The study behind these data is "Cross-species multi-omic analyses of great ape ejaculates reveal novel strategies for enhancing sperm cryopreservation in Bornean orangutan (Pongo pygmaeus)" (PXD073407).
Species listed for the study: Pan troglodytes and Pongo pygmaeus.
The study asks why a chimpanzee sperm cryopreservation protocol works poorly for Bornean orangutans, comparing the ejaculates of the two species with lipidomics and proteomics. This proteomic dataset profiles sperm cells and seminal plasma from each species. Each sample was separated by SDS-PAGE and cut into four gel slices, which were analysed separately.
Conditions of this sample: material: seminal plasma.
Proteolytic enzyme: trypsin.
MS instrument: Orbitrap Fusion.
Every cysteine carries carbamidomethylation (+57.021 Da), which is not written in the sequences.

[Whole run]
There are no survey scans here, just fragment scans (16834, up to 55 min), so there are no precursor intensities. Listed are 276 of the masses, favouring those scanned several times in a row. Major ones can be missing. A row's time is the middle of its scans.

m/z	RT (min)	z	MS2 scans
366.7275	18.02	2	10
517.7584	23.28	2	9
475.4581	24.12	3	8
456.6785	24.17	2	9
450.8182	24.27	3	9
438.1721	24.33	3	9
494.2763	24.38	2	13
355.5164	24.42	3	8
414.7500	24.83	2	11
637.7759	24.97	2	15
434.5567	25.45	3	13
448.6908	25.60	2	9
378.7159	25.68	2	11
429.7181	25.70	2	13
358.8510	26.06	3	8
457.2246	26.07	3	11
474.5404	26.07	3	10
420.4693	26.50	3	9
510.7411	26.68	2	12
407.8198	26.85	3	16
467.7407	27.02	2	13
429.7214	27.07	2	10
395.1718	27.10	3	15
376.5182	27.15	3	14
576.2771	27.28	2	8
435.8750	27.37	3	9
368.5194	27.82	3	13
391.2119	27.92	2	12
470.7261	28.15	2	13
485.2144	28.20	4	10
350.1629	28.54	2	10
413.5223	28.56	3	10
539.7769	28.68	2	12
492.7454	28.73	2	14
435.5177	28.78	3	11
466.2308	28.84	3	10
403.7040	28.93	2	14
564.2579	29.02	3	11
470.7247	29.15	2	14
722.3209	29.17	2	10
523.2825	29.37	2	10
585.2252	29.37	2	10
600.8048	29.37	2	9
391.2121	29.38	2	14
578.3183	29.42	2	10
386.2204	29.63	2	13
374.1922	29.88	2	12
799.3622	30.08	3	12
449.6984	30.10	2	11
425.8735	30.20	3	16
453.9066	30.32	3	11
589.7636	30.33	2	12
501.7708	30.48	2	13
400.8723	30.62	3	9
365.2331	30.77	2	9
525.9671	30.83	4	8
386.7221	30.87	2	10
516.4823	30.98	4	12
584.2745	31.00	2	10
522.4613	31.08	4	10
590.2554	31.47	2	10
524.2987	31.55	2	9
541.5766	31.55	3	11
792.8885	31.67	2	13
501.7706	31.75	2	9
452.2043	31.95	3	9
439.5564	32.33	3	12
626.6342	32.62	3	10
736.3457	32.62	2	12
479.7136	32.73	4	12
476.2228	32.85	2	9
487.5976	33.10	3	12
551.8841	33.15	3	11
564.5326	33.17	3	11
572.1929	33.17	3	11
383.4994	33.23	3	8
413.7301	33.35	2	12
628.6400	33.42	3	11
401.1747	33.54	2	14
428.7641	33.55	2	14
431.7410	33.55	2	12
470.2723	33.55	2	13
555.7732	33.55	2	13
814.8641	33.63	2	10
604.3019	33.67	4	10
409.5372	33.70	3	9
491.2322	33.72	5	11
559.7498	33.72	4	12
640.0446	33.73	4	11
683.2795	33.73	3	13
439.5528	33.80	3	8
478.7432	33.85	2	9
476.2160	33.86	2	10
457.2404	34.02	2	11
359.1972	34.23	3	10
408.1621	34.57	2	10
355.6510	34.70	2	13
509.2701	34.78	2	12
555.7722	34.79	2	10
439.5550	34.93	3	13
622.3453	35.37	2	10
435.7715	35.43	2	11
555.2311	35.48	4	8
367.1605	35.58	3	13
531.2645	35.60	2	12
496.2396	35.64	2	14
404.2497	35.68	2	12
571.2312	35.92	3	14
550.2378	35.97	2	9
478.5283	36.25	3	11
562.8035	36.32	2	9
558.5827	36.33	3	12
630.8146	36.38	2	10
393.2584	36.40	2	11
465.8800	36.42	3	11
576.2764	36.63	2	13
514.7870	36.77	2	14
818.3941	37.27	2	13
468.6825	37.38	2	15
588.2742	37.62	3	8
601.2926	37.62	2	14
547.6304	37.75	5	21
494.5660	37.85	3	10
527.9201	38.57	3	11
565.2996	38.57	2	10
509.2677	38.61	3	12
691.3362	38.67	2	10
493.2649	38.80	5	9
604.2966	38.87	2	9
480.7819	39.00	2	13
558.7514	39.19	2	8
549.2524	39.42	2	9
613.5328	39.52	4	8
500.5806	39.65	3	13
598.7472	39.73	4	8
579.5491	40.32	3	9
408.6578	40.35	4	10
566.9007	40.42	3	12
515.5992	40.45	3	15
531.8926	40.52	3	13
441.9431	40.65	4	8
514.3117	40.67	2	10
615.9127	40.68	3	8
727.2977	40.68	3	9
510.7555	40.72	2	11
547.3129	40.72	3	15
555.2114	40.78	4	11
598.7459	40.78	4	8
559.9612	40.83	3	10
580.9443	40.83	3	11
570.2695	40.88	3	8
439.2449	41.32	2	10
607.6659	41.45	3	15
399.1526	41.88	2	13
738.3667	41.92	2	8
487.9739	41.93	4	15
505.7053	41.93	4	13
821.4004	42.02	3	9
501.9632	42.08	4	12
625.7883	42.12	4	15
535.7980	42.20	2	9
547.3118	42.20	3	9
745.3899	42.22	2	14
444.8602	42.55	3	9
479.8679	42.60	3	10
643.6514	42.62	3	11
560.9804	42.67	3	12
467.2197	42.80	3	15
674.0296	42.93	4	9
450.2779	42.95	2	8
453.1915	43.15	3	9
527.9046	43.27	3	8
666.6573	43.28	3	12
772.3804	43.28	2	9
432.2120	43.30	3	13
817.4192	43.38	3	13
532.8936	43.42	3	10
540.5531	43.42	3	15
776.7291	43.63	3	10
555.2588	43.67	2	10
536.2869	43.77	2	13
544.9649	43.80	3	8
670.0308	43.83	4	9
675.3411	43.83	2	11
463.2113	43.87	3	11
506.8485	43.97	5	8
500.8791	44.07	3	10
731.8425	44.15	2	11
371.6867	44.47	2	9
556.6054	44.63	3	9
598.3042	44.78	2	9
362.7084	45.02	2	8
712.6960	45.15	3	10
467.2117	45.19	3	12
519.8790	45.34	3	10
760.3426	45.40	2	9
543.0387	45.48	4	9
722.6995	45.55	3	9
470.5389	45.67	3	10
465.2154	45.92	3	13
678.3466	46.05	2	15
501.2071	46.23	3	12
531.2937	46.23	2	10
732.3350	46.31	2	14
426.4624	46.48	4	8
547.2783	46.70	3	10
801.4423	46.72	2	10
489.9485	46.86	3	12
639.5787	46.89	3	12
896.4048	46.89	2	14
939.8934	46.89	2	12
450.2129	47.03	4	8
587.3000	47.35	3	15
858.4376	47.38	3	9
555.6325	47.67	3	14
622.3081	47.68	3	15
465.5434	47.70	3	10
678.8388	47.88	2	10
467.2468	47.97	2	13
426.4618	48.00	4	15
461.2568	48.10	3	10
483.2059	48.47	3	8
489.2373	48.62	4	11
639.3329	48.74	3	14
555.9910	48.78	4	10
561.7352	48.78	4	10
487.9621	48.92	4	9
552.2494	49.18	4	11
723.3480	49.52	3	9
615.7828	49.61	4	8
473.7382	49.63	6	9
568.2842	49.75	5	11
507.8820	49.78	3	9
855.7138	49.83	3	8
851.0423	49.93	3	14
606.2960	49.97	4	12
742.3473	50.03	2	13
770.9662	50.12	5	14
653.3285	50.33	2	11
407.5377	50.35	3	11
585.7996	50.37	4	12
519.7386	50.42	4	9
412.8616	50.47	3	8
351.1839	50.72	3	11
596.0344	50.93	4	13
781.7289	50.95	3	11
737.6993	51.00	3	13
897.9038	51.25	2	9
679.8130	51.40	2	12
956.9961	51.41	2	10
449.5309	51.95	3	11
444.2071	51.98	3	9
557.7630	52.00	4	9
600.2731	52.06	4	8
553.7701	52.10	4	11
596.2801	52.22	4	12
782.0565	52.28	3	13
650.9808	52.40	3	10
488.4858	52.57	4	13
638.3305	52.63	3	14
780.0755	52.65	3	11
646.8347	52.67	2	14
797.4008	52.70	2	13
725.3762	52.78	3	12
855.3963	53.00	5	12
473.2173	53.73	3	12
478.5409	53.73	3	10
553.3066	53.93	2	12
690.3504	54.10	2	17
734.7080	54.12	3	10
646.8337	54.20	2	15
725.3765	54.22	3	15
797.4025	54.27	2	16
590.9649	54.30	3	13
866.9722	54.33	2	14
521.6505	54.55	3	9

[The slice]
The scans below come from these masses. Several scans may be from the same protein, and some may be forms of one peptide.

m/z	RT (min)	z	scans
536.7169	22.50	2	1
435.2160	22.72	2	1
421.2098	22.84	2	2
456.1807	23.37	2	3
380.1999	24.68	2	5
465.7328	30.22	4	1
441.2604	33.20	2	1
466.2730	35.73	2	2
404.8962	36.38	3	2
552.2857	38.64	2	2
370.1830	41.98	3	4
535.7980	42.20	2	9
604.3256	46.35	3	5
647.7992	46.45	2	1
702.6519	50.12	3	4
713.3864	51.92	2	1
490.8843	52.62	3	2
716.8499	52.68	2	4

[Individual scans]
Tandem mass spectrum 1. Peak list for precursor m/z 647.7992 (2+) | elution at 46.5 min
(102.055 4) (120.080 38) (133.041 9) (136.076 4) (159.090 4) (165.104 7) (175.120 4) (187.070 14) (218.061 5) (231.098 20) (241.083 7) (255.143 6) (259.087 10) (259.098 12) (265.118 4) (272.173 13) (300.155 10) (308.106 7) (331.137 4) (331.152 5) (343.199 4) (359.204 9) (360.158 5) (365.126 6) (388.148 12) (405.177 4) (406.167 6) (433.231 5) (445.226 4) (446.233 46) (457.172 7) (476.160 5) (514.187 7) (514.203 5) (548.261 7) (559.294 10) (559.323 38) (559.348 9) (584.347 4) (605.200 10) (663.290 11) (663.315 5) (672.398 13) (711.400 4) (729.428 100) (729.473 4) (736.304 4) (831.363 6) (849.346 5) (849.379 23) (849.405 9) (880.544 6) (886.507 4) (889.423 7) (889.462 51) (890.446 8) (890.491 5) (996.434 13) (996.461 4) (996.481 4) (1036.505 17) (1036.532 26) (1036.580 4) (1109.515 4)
Assigned peaks:
m/z 175.120: y1+
m/z 272.173: y2+
m/z 359.204: y3+
m/z 446.233: y4+
m/z 559.323: y5+
m/z 672.398: y6+
m/z 729.428: y7+
m/z 889.462: y8+
m/z 445.226: y8++
m/z 1036.532: y9+
m/z 406.167: b3+
m/z 736.304: b6+
m/z 849.379: b7+
m/z 255.143: y2-NH3+
m/z 241.083: b2-H2O+
m/z 388.148: b3-H2O+
m/z 605.200: b5-H2O+
m/z 831.363: b7-H2O+
m/z 102.055: a1+
m/z 231.098: a2+
m/z 218.061: internal-CG
m/z 308.106: internal-FC
m/z 365.126: internal-FCG
m/z 120.080: F immonium
Interpretation: EEFCGLLSSPR
Match confidence: 99%

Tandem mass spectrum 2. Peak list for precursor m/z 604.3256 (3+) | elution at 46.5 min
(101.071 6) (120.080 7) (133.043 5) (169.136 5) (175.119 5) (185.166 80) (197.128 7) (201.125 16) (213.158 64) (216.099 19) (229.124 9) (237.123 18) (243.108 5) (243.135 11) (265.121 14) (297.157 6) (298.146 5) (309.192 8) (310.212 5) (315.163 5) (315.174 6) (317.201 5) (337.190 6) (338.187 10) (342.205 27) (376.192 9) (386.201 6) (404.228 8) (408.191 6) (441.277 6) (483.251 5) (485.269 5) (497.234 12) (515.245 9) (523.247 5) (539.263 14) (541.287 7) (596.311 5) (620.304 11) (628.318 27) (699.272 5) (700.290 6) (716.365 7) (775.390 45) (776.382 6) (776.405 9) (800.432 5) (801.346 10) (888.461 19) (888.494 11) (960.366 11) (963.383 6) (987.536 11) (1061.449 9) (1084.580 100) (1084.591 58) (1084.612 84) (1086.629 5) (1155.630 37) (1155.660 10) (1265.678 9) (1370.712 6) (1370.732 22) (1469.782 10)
Assigned peaks:
m/z 175.119: y1+
m/z 404.228: y4+
m/z 541.287: y5+
m/z 628.318: y6+
m/z 775.390: y7+
m/z 888.461: y8+
m/z 987.536: y9+
m/z 1084.591: y10+
m/z 1155.630: y11+
m/z 1370.712: y13+
m/z 1469.782: y14+
m/z 213.158: b2+
m/z 342.205: b3+
m/z 441.277: b4+
m/z 485.269: y9-H2O++
m/z 1265.678: y12-H2O+
m/z 185.166: a2+
m/z 169.136: internal-PV-CO
m/z 197.128: internal-PV
m/z 216.099: internal-SQ
m/z 243.135: internal-LE
m/z 297.157: internal-QAP
m/z 310.212: internal-PVI
m/z 101.071: Q immonium
m/z 120.080: F immonium
Interpretation: VLEVSQAPVIFSHSAAR
Match confidence: 99%

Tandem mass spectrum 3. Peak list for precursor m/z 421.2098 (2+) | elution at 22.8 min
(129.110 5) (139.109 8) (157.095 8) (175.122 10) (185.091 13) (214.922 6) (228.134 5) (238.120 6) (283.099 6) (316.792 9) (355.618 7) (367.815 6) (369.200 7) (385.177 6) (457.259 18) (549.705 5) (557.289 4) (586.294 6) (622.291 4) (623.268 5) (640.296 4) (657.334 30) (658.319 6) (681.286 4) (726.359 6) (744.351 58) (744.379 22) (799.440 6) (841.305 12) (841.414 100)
Assigned peaks:
m/z 175.122: y1+
m/z 457.259: y4+
m/z 586.294: y5+
m/z 657.334: y6+
m/z 744.351: y7+
m/z 185.091: b2+
m/z 385.177: b4+
m/z 640.296: y6-NH3+
m/z 726.359: y7-H2O+
m/z 238.120: b3-H2O+
m/z 157.095: a2+
m/z 228.134: a3+
Interpretation: PSAEGPQR
Match confidence: 99%

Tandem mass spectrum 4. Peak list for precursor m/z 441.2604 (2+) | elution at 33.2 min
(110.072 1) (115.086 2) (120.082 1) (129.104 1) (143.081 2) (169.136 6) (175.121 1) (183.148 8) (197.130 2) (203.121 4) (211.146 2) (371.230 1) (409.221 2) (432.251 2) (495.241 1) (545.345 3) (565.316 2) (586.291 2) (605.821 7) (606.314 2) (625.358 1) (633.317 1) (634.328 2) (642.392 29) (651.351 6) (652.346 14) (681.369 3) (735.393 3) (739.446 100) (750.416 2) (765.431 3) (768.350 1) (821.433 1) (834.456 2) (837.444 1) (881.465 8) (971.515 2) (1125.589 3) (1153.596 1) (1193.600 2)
Assigned peaks:
m/z 175.121: y1+
m/z 432.251: y4+
m/z 545.345: y5+
m/z 642.392: y6+
m/z 739.446: y7+
m/z 143.081: b2+
m/z 625.358: y6-NH3+
m/z 115.086: a2+
m/z 371.230: internal-LGSL
Interpretation: AAPPLGSLR
Match confidence: 99%

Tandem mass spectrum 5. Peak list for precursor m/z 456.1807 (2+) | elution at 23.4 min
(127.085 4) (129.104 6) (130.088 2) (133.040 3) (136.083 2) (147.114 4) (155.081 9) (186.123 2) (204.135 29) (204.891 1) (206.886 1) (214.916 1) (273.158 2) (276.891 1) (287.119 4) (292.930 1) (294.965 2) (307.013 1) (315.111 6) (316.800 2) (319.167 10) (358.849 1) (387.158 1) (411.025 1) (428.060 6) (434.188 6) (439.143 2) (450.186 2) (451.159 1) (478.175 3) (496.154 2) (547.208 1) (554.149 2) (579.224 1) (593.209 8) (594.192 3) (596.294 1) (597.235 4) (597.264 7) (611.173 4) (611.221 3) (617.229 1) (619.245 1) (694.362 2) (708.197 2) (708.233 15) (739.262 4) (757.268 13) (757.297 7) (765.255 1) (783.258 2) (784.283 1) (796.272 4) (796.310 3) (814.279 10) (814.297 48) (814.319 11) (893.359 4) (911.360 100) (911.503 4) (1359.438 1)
Assigned peaks: no ion series assigned
Interpretation: none found

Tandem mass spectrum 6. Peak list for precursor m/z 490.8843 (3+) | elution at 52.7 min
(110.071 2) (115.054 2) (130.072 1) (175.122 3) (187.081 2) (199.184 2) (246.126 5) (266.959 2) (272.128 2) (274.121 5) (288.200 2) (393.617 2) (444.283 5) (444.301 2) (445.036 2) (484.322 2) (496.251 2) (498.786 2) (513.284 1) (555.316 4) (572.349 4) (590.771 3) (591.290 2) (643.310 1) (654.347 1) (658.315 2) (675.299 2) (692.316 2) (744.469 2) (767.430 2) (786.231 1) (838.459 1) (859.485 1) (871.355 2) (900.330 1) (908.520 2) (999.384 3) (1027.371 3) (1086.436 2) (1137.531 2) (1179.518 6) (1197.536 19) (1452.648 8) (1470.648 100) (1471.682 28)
Assigned peaks:
m/z 175.122: y1+
m/z 288.200: y2+
m/z 444.301: y4+
m/z 572.349: y5+
m/z 1197.536: y10+
m/z 692.316: y11++
m/z 274.121: b2+
m/z 786.231: b6+
m/z 1027.371: b8+
m/z 555.316: y5-NH3+
m/z 1179.518: y10-H2O+
m/z 590.771: y10-NH3++
m/z 246.126: a2+
m/z 1470.648: prec+
Interpretation: SWSEEELQGVLR with a calcium ion in place of two protons (+37.947 Da); the site is not settled
Match confidence: 90%

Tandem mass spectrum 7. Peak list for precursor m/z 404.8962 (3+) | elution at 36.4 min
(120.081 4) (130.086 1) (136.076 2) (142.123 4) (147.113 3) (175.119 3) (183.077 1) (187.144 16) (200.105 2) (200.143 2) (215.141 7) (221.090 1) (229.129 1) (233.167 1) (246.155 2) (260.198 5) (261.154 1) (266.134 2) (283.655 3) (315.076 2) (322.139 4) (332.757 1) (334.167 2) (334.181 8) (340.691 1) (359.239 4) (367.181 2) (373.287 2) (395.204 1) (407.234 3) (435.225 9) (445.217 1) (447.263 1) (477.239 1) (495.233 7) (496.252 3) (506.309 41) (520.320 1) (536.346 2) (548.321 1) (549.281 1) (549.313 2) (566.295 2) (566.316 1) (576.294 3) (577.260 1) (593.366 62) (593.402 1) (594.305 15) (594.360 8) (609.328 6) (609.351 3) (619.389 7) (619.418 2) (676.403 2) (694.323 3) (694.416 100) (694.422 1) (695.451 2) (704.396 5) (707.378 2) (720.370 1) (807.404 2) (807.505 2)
Assigned peaks:
m/z 175.119: y1+
m/z 246.155: y2+
m/z 359.239: y3+
m/z 506.309: y4+
m/z 619.389: y5+
m/z 495.233: b5+
m/z 594.305: b6+
m/z 707.378: b7+
m/z 229.129: y2-NH3+
m/z 576.294: b6-H2O+
m/z 120.081: F immonium
Interpretation: GAHTQVIFLAR
Match confidence: 99%
Probably mixed in: ITGYIIK/2 at m/z 404.25, with y1+ 147.113, y2+ 260.198, b4+ 435.225, y4+ 536.346, y5+ 593.366, y6+ 694.416

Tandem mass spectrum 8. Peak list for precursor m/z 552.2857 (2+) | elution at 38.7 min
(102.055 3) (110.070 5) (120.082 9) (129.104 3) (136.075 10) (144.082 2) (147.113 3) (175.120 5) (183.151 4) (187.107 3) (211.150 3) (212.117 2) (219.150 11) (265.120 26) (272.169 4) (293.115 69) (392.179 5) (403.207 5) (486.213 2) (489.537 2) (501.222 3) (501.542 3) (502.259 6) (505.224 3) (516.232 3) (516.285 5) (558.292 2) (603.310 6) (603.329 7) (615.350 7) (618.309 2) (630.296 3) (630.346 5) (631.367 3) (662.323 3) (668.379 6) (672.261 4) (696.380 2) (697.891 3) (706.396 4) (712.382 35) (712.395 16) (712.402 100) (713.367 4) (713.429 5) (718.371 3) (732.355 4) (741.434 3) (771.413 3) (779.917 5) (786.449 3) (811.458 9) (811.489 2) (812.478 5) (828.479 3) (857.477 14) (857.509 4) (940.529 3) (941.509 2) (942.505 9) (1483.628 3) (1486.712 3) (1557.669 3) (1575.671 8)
Assigned peaks:
m/z 175.120: y1+
m/z 272.169: y2+
m/z 502.259: y4+
m/z 615.350: y5+
m/z 712.402: y6+
m/z 811.458: y7+
m/z 293.115: b2+
m/z 392.179: b3+
m/z 265.120: a2+
m/z 102.055: E immonium
m/z 136.075: Y immonium
Interpretation: YEVPLETPR
Match confidence: 99%

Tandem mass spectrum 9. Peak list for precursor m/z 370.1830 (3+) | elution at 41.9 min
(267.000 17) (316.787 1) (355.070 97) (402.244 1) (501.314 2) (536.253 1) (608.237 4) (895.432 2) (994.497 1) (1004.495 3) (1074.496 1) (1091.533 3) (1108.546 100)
Assigned peaks:
m/z 402.244: y3+
m/z 501.314: y4+
m/z 895.432: y7+
m/z 994.497: y8+
m/z 608.237: b5+
m/z 1108.546: prec+
Interpretation: NVLQDVNLR and a calcium ion in place of two protons (+37.947 Da), position not fixed by the fragments
Match confidence: 40%

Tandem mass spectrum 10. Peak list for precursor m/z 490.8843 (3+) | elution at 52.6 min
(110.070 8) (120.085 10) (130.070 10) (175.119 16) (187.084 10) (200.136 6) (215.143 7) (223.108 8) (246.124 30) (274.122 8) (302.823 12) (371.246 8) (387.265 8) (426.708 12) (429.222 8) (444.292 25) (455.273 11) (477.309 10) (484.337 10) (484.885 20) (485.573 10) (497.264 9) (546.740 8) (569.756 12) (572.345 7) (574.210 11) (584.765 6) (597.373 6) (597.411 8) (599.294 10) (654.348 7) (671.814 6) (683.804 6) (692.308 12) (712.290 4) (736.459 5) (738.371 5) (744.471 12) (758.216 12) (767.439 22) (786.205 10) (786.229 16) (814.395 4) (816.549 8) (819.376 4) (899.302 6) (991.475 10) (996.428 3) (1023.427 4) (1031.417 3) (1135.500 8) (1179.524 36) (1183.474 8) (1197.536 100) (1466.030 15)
Same precursor as scan 6 and at about the same time. A modification may sit on another residue here, which would move the fragments between the two sites. Shared peaks include that scan's b2+, b6+, y1+, y4+, y5+, y10+ and y11++.
Assigned peaks:
m/z 175.119: y1+
m/z 387.265: y3+
m/z 444.292: y4+
m/z 572.345: y5+
m/z 426.708: y7++
m/z 1197.536: y10+
m/z 692.308: y11++
m/z 274.122: b2+
m/z 786.229: b6+
m/z 899.302: b7+
m/z 1183.474: b10+
m/z 546.740: y9-H2O++
m/z 1179.524: y10-H2O+
m/z 683.804: y11-NH3++
m/z 246.124: a2+
m/z 484.885: prec-H2O+++
Interpretation: SWSEEELQGVLR, carrying a calcium ion in place of two protons (+37.947 Da) at an undetermined site
Match confidence: 90%

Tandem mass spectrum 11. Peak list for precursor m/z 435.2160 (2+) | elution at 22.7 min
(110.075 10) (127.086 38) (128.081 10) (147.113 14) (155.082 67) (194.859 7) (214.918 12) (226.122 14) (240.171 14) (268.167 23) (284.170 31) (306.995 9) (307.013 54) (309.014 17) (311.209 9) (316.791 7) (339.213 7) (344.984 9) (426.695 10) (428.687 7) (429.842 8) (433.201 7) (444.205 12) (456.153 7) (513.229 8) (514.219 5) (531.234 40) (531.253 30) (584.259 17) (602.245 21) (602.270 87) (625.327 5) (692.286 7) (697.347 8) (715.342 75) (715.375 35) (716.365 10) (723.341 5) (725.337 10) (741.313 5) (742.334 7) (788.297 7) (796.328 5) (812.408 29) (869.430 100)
Assigned peaks:
m/z 147.113: y1+
m/z 284.170: y2+
m/z 444.205: y3+
m/z 531.234: y4+
m/z 602.270: y5+
m/z 715.342: y6+
m/z 812.408: y7+
m/z 155.082: b2+
m/z 268.167: b3+
m/z 513.229: y4-H2O+
m/z 584.259: y5-H2O+
m/z 697.347: y6-H2O+
m/z 127.086: a2+
m/z 240.171: a3+
m/z 869.430: prec+
Interpretation: GPLASCHK
Match confidence: 99%

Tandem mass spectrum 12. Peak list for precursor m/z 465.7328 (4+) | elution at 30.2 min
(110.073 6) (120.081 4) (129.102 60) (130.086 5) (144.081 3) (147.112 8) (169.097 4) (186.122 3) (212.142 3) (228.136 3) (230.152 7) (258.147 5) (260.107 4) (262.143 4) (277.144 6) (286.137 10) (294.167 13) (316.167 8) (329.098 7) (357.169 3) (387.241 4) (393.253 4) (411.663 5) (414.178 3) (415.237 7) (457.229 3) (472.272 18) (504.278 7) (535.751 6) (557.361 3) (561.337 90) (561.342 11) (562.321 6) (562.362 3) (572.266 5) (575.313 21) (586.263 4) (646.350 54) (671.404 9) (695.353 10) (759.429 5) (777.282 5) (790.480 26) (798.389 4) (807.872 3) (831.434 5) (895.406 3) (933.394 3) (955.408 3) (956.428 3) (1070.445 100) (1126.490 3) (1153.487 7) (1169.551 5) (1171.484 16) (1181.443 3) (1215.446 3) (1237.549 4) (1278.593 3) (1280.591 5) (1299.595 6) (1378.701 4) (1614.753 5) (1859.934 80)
Assigned peaks:
m/z 147.112: y1+
m/z 393.253: y3+
m/z 561.342: y5+
m/z 790.480: y7+
m/z 294.167: b2+
m/z 955.408: b7+
m/z 1070.445: b8+
m/z 1171.484: b9+
m/z 586.263: b9++
m/z 1299.595: b10+
m/z 1614.753: b13+
m/z 807.872: b13++
m/z 129.102: y1-H2O+
m/z 130.086: y1-NH3+
m/z 277.144: b2-NH3+
m/z 1153.487: b9-H2O+
m/z 316.167: internal-PAF
m/z 415.237: internal-PAFV
m/z 777.282: internal-PQCFED
m/z 110.073: H immonium
m/z 120.081: F immonium
Interpretation: HRPQCFEDTKPAFVK
Match confidence: 99%

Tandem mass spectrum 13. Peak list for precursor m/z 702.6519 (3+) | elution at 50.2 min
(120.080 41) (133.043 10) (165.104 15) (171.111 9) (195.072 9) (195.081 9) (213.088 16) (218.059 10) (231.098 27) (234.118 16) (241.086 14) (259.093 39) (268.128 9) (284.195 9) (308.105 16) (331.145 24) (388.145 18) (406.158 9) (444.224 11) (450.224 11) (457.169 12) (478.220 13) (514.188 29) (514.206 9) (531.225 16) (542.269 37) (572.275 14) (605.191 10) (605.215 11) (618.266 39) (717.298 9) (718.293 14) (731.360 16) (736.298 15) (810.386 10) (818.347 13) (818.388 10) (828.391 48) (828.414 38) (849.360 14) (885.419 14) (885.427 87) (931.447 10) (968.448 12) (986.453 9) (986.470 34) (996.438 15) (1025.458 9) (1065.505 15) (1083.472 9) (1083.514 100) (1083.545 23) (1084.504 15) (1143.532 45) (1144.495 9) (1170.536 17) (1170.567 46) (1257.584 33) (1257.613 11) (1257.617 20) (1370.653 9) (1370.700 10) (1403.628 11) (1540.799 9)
Assigned peaks:
m/z 531.225: y4+
m/z 618.266: y5+
m/z 731.360: y6+
m/z 828.414: y7+
m/z 885.427: y8+
m/z 986.470: y9+
m/z 1083.514: y10+
m/z 542.269: y10++
m/z 1170.567: y11+
m/z 1257.584: y12+
m/z 1370.653: y13+
m/z 1540.799: y15+
m/z 259.093: b2+
m/z 406.158: b3+
m/z 736.298: b6+
m/z 514.206: y4-NH3+
m/z 810.386: y7-H2O+
m/z 968.448: y9-H2O+
m/z 1065.505: y10-H2O+
m/z 241.086: b2-H2O+
m/z 388.145: b3-H2O+
m/z 605.191: b5-H2O+
m/z 718.293: b6-H2O+
m/z 231.098: a2+
m/z 171.111: internal-GL
m/z 218.059: internal-CG
m/z 284.195: internal-GLL
m/z 308.105: internal-FC
m/z 331.145: internal-CGL
m/z 120.080: F immonium
m/z 133.043: C(cam) immonium
Interpretation: EEFCGLLSSPTGPLSSCHK
Match confidence: 99%

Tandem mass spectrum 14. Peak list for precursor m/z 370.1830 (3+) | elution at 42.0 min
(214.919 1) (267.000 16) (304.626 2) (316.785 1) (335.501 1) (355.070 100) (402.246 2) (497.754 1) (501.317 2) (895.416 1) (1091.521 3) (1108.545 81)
Assigned peaks:
m/z 402.246: y3+
m/z 501.317: y4+
m/z 895.416: y7+
m/z 497.754: y8++
m/z 1108.545: prec+
Interpretation: NVLQDVNLR, carrying a calcium ion in place of two protons (+37.947 Da) at an undetermined site
Match confidence: 40%

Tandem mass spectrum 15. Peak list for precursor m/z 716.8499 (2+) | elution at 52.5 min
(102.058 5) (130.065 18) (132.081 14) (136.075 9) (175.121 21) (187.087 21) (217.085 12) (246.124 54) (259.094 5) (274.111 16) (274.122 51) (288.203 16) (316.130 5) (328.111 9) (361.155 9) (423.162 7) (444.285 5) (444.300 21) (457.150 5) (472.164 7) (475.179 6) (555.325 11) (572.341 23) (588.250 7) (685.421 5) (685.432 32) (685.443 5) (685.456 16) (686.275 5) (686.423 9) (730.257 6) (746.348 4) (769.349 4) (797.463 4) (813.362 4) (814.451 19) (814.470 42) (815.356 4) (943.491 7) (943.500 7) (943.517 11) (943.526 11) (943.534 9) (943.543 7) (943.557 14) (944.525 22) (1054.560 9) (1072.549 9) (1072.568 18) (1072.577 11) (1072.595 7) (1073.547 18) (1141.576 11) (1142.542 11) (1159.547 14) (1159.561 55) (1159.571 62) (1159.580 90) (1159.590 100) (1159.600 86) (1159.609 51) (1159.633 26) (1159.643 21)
Against scan 6, this peptide measures about 37.95 Da lighter. Shared peaks include scan 6's b2+, y1+, y2+, y4+ and y5+. Shifted by that mass: that scan's y10+ to 1159.600.
Assigned peaks:
m/z 175.121: y1+
m/z 288.203: y2+
m/z 444.300: y4+
m/z 572.341: y5+
m/z 685.432: y6+
m/z 814.470: y7+
m/z 943.517: y8+
m/z 1072.568: y9+
m/z 1159.600: y10+
m/z 274.122: b2+
m/z 361.155: b3+
m/z 555.325: y5-NH3+
m/z 797.463: y7-NH3+
m/z 1054.560: y9-H2O+
m/z 1141.576: y10-H2O+
m/z 730.257: b6-H2O+
m/z 246.124: a2+
Interpretation: SWSEEELQGVLR
Match confidence: 99%

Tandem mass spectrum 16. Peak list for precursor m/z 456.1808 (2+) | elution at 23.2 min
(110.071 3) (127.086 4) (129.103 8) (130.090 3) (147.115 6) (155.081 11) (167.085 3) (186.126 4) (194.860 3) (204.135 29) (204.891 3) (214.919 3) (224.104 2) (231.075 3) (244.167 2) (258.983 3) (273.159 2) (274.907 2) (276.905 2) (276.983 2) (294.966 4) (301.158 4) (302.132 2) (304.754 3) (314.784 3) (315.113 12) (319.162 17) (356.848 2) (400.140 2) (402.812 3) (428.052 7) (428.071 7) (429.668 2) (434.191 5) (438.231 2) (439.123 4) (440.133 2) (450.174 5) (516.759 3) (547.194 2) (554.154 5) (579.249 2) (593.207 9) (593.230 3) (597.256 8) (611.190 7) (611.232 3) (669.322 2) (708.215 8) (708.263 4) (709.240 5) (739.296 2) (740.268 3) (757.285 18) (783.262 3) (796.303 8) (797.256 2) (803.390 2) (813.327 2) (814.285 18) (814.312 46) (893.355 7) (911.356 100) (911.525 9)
Assigned peaks:
m/z 147.115: y1+
m/z 204.135: y2+
m/z 319.162: y3+
m/z 593.207: b5+
m/z 129.103: y1-H2O+
m/z 186.126: y2-H2O+
m/z 302.132: y3-NH3+
m/z 911.356: prec+
Interpretation: DCGIM[+15.9949]DGK
Match confidence: 30%

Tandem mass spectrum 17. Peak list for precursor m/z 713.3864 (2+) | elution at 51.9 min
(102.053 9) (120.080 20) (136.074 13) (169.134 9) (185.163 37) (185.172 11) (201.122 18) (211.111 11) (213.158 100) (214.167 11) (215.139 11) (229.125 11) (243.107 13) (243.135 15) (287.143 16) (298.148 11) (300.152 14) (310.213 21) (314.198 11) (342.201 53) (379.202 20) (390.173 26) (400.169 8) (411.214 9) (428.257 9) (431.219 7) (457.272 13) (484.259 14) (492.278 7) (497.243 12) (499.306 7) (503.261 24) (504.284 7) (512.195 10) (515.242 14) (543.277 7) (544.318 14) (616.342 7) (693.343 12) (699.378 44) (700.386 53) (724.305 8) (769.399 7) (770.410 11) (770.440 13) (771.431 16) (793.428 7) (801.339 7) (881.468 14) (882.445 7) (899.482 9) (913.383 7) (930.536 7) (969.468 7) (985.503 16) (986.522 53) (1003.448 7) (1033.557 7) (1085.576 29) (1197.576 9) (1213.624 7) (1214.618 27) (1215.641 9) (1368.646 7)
Against scan 2, the neutral mass is about 385.20 Da lighter. Shared peaks include that scan's b2+ and b3+. Moved by the same mass: scan 2's y8+ to 503.261 (y4+ here), y10+ to 699.378 (y6+ here), y13+ to 985.503 (y9+ here).
Assigned peaks:
m/z 243.107: y2+
m/z 390.173: y3+
m/z 503.261: y4+
m/z 699.378: y6+
m/z 770.410: y7+
m/z 985.503: y9+
m/z 1213.624: y11+
m/z 213.158: b2+
m/z 342.201: b3+
m/z 484.259: y9-H2O++
m/z 185.163: a2+
m/z 310.213: internal-PVI
m/z 102.053: E immonium
m/z 120.080: F immonium
Interpretation: VLEVSQAPVIFSH
Match confidence: 99%

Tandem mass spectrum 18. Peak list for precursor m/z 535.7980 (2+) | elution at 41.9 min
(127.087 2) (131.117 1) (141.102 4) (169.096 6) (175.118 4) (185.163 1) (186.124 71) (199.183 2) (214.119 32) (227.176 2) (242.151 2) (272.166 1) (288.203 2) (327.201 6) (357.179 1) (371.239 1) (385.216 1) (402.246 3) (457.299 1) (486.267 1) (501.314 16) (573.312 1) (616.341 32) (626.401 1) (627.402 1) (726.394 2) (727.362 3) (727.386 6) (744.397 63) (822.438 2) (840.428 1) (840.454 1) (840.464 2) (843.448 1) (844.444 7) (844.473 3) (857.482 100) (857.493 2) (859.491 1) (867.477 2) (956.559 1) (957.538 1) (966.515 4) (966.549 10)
Assigned peaks:
m/z 175.118: y1+
m/z 288.203: y2+
m/z 402.246: y3+
m/z 501.314: y4+
m/z 616.341: y5+
m/z 744.397: y6+
m/z 857.482: y7+
m/z 956.559: y8+
m/z 214.119: b2+
m/z 327.201: b3+
m/z 385.216: y3-NH3+
m/z 726.394: y6-H2O+
m/z 840.454: y7-NH3+
m/z 186.124: a2+
m/z 242.151: internal-LQ
m/z 357.179: internal-LQD
Interpretation: NVLQDVNLR
Match confidence: 99%

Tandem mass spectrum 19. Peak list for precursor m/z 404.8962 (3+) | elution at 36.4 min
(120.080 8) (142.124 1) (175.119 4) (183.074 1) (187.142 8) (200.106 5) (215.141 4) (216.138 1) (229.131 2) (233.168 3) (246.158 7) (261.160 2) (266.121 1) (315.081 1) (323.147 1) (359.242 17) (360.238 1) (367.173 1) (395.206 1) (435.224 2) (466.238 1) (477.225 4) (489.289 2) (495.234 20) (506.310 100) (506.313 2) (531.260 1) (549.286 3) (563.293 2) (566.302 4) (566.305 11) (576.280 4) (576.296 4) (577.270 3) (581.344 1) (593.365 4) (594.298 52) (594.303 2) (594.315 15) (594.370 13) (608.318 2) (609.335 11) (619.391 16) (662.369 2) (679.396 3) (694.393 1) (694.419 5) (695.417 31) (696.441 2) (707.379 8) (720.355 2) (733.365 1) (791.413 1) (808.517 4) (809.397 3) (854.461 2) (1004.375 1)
Same precursor as scan 7 and at about the same time. The peaks in common include scan 7's b5+, b6+, b7+, y1+, y2+, y3+, y4+ and y5+.
Assigned peaks:
m/z 175.119: y1+
m/z 246.158: y2+
m/z 359.242: y3+
m/z 506.310: y4+
m/z 619.391: y5+
m/z 266.121: b3+
m/z 367.173: b4+
m/z 495.234: b5+
m/z 594.298: b6+
m/z 707.379: b7+
m/z 854.461: b8+
m/z 229.131: y2-NH3+
m/z 489.289: y4-NH3+
m/z 477.225: b5-H2O+
m/z 576.296: b6-H2O+
m/z 577.270: b6-NH3+
m/z 566.305: a6+
m/z 261.160: internal-IF
m/z 466.238: internal-HTQV
m/z 120.080: F immonium
Interpretation: GAHTQVIFLAR
Match confidence: 99%

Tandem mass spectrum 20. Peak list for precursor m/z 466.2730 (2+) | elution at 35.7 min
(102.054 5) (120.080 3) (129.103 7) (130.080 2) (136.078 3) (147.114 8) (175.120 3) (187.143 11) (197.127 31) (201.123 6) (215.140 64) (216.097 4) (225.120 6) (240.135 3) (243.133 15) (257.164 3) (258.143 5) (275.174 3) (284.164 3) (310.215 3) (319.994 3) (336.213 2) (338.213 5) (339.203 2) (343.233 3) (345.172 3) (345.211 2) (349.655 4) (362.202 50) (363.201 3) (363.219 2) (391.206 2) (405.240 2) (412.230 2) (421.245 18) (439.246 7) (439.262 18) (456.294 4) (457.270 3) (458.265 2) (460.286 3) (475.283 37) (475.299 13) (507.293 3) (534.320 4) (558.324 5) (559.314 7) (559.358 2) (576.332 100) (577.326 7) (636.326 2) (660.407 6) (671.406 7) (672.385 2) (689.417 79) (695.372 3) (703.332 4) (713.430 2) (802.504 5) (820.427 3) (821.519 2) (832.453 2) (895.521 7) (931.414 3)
Assigned peaks:
m/z 147.114: y1+
m/z 275.174: y2+
m/z 362.202: y3+
m/z 475.283: y4+
m/z 576.332: y5+
m/z 689.417: y6+
m/z 345.211: y6++
m/z 802.504: y7+
m/z 243.133: b2+
m/z 457.270: b4+
m/z 129.103: y1-H2O+
m/z 258.143: y2-NH3+
m/z 345.172: y3-NH3+
m/z 458.265: y4-NH3+
m/z 558.324: y5-H2O+
m/z 559.314: y5-NH3+
m/z 671.406: y6-H2O+
m/z 672.385: y6-NH3+
m/z 336.213: y6-H2O++
m/z 225.120: b2-H2O+
m/z 338.213: b3-H2O+
m/z 439.262: b4-H2O+
m/z 102.054: a1+
m/z 215.140: a2+
m/z 201.123: internal-LS
m/z 216.097: internal-SQ
Interpretation: ELLTLSQK
Match confidence: 99%

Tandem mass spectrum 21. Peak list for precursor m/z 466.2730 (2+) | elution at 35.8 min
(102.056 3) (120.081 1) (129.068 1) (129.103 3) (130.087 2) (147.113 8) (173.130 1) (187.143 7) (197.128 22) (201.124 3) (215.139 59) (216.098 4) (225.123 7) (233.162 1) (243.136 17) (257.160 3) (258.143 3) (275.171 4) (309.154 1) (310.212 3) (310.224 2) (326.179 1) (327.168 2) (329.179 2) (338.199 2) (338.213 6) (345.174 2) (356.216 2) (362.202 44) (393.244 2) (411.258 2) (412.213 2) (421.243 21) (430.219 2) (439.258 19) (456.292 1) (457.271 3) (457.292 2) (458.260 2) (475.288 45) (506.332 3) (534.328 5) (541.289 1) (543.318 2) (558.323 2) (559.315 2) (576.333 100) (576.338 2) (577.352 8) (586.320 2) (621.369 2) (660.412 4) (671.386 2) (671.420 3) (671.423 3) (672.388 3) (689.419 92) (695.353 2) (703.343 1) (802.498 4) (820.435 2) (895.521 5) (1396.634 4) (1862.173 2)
The same precursor as scan 20 and at about the same time. Recurring here: scan 20's b4+, y1+, y2+, y3+, y4+, y5+, y6+ and y7+.
Assigned peaks:
m/z 147.113: y1+
m/z 275.171: y2+
m/z 362.202: y3+
m/z 475.288: y4+
m/z 576.333: y5+
m/z 689.419: y6+
m/z 802.498: y7+
m/z 243.136: b2+
m/z 356.216: b3+
m/z 457.271: b4+
m/z 129.103: y1-H2O+
m/z 130.087: y1-NH3+
m/z 257.160: y2-H2O+
m/z 258.143: y2-NH3+
m/z 345.174: y3-NH3+
m/z 458.260: y4-NH3+
m/z 558.323: y5-H2O+
m/z 559.315: y5-NH3+
m/z 671.420: y6-H2O+
m/z 672.388: y6-NH3+
m/z 393.244: y7-NH3++
m/z 225.123: b2-H2O+
m/z 338.213: b3-H2O+
m/z 439.258: b4-H2O+
m/z 102.056: a1+
m/z 215.139: a2+
m/z 201.124: internal-LS
m/z 216.098: internal-SQ
Interpretation: ELLTLSQK
Match confidence: 99%

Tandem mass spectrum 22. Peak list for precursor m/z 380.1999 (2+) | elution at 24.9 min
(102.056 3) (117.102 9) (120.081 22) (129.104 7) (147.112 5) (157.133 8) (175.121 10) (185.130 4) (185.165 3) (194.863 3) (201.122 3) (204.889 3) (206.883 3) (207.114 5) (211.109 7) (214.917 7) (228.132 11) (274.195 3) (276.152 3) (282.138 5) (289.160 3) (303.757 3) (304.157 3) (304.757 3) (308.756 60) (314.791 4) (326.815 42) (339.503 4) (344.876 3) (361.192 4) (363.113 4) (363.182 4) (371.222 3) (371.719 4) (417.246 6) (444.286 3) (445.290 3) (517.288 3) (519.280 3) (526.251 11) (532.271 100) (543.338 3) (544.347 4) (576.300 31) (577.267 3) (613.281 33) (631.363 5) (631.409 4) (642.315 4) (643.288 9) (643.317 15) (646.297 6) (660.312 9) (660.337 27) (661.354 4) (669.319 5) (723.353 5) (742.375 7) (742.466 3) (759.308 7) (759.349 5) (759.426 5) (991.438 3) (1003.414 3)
Assigned peaks:
m/z 175.121: y1+
m/z 304.157: y2+
m/z 417.246: y3+
m/z 532.271: y4+
m/z 660.337: y6+
m/z 228.132: b3+
m/z 642.315: y6-H2O+
m/z 643.317: y6-NH3+
m/z 129.104: a2+
m/z 102.056: E immonium
Interpretation: VGADLER
Match confidence: 60%
Not ruled out: VGALDER 15%
Another sequence also explains some of the peaks.

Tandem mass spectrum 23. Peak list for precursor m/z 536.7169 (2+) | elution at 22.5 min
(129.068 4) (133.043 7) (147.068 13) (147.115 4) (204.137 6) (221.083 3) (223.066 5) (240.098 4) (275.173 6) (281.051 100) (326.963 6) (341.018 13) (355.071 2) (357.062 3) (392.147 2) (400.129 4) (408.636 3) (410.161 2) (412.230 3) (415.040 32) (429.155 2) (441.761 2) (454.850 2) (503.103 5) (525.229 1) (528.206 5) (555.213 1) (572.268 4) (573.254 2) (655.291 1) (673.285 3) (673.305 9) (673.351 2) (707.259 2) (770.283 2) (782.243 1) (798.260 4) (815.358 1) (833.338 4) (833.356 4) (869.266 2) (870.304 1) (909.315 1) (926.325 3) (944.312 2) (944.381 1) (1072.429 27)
Assigned peaks:
m/z 147.115: y1+
m/z 204.137: y2+
m/z 275.173: y3+
m/z 412.230: y4+
m/z 572.268: y5+
m/z 673.305: y6+
m/z 833.338: y7+
m/z 240.098: b2+
m/z 400.129: b3+
m/z 798.260: b6+
m/z 926.325: b8+
m/z 655.291: y6-H2O+
m/z 944.381: y8-NH3+
m/z 909.315: b8-NH3+
m/z 528.206: prec-NH3++
m/z 1072.429: prec+
m/z 133.043: C(cam) immonium
Interpretation: [-17.0265]-QQCTCHAGK
Match confidence: 99%

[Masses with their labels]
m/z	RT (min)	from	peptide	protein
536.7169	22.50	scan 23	[-17.0265]-QQCTCHAGK	FCGBP isoform 1 (A0A2J8QFN3)
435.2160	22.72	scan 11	GPLASCHK	FCGBP isoform 1 (A0A2J8QFN3)
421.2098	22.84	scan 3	PSAEGPQR	CES5A
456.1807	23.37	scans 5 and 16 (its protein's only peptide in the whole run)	DCGIM[+15.9949]DGK (only a guess)	TPPP2, if the peptide is right (rests on one peptide)
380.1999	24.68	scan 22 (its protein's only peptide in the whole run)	VGADLER (uncertain)	PDGFD isoform 3 (A0A2J8LBQ7), if the peptide is right (rests on one peptide)
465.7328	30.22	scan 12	HRPQCFEDTKPAFVK	CES5A
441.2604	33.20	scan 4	AAPPLGSLR	CES5A
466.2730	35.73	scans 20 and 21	ELLTLSQK	CES5A
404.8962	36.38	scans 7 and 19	GAHTQVIFLAR	GAA
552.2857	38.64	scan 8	YEVPLETPR	GAA
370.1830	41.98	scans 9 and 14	NVLQDVNLR with a calcium ion in place of two protons (+37.947 Da) (unlocalised) (only a guess)	DPEP3, if the peptide is right
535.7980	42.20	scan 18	NVLQDVNLR	DPEP3
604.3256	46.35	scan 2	VLEVSQAPVIFSHSAAR	DPEP3
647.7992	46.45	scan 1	EEFCGLLSSPR	FCGBP isoform 1 (A0A2J8QFN3)
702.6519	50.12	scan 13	EEFCGLLSSPTGPLSSCHK	a variant or close relative of FCGBP isoform 1 (A0A2J8QFN3)
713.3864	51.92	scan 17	VLEVSQAPVIFSH	DPEP3
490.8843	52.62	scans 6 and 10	SWSEEELQGVLR and a calcium ion in place of two protons (+37.947 Da), position not fixed by the fragments	DPEP3
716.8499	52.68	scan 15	SWSEEELQGVLR	DPEP3

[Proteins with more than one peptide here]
- Scans 1, 11, 13 and 23: 4 peptides of FCGBP isoform 1 (CK820_G0030441, A0A2J8QFN3) or of its close relatives.
- Scans 2, 6, 10, 15, 17 and 18: 4 peptides of Dipeptidase 3 (DPEP3, G2HFK4). These scans cover residues 135-143, 303-319 and 412-423 of its 513 residues. Scans 9 and 14 may belong here too.
- Scans 3, 4, 12, 20 and 21: 4 peptides of Carboxylic ester hydrolase (CES5A, H2QB44). These scans cover residues 26-33, 63-71, 299-306 and 437-451 of its 574 residues.
- Scans 7, 8 and 19: 2 peptides of Lysosomal alpha-glucosidase (GAA, A0A8I3B3T3). These scans cover residues 191-199 and 871-881 of its 952 residues.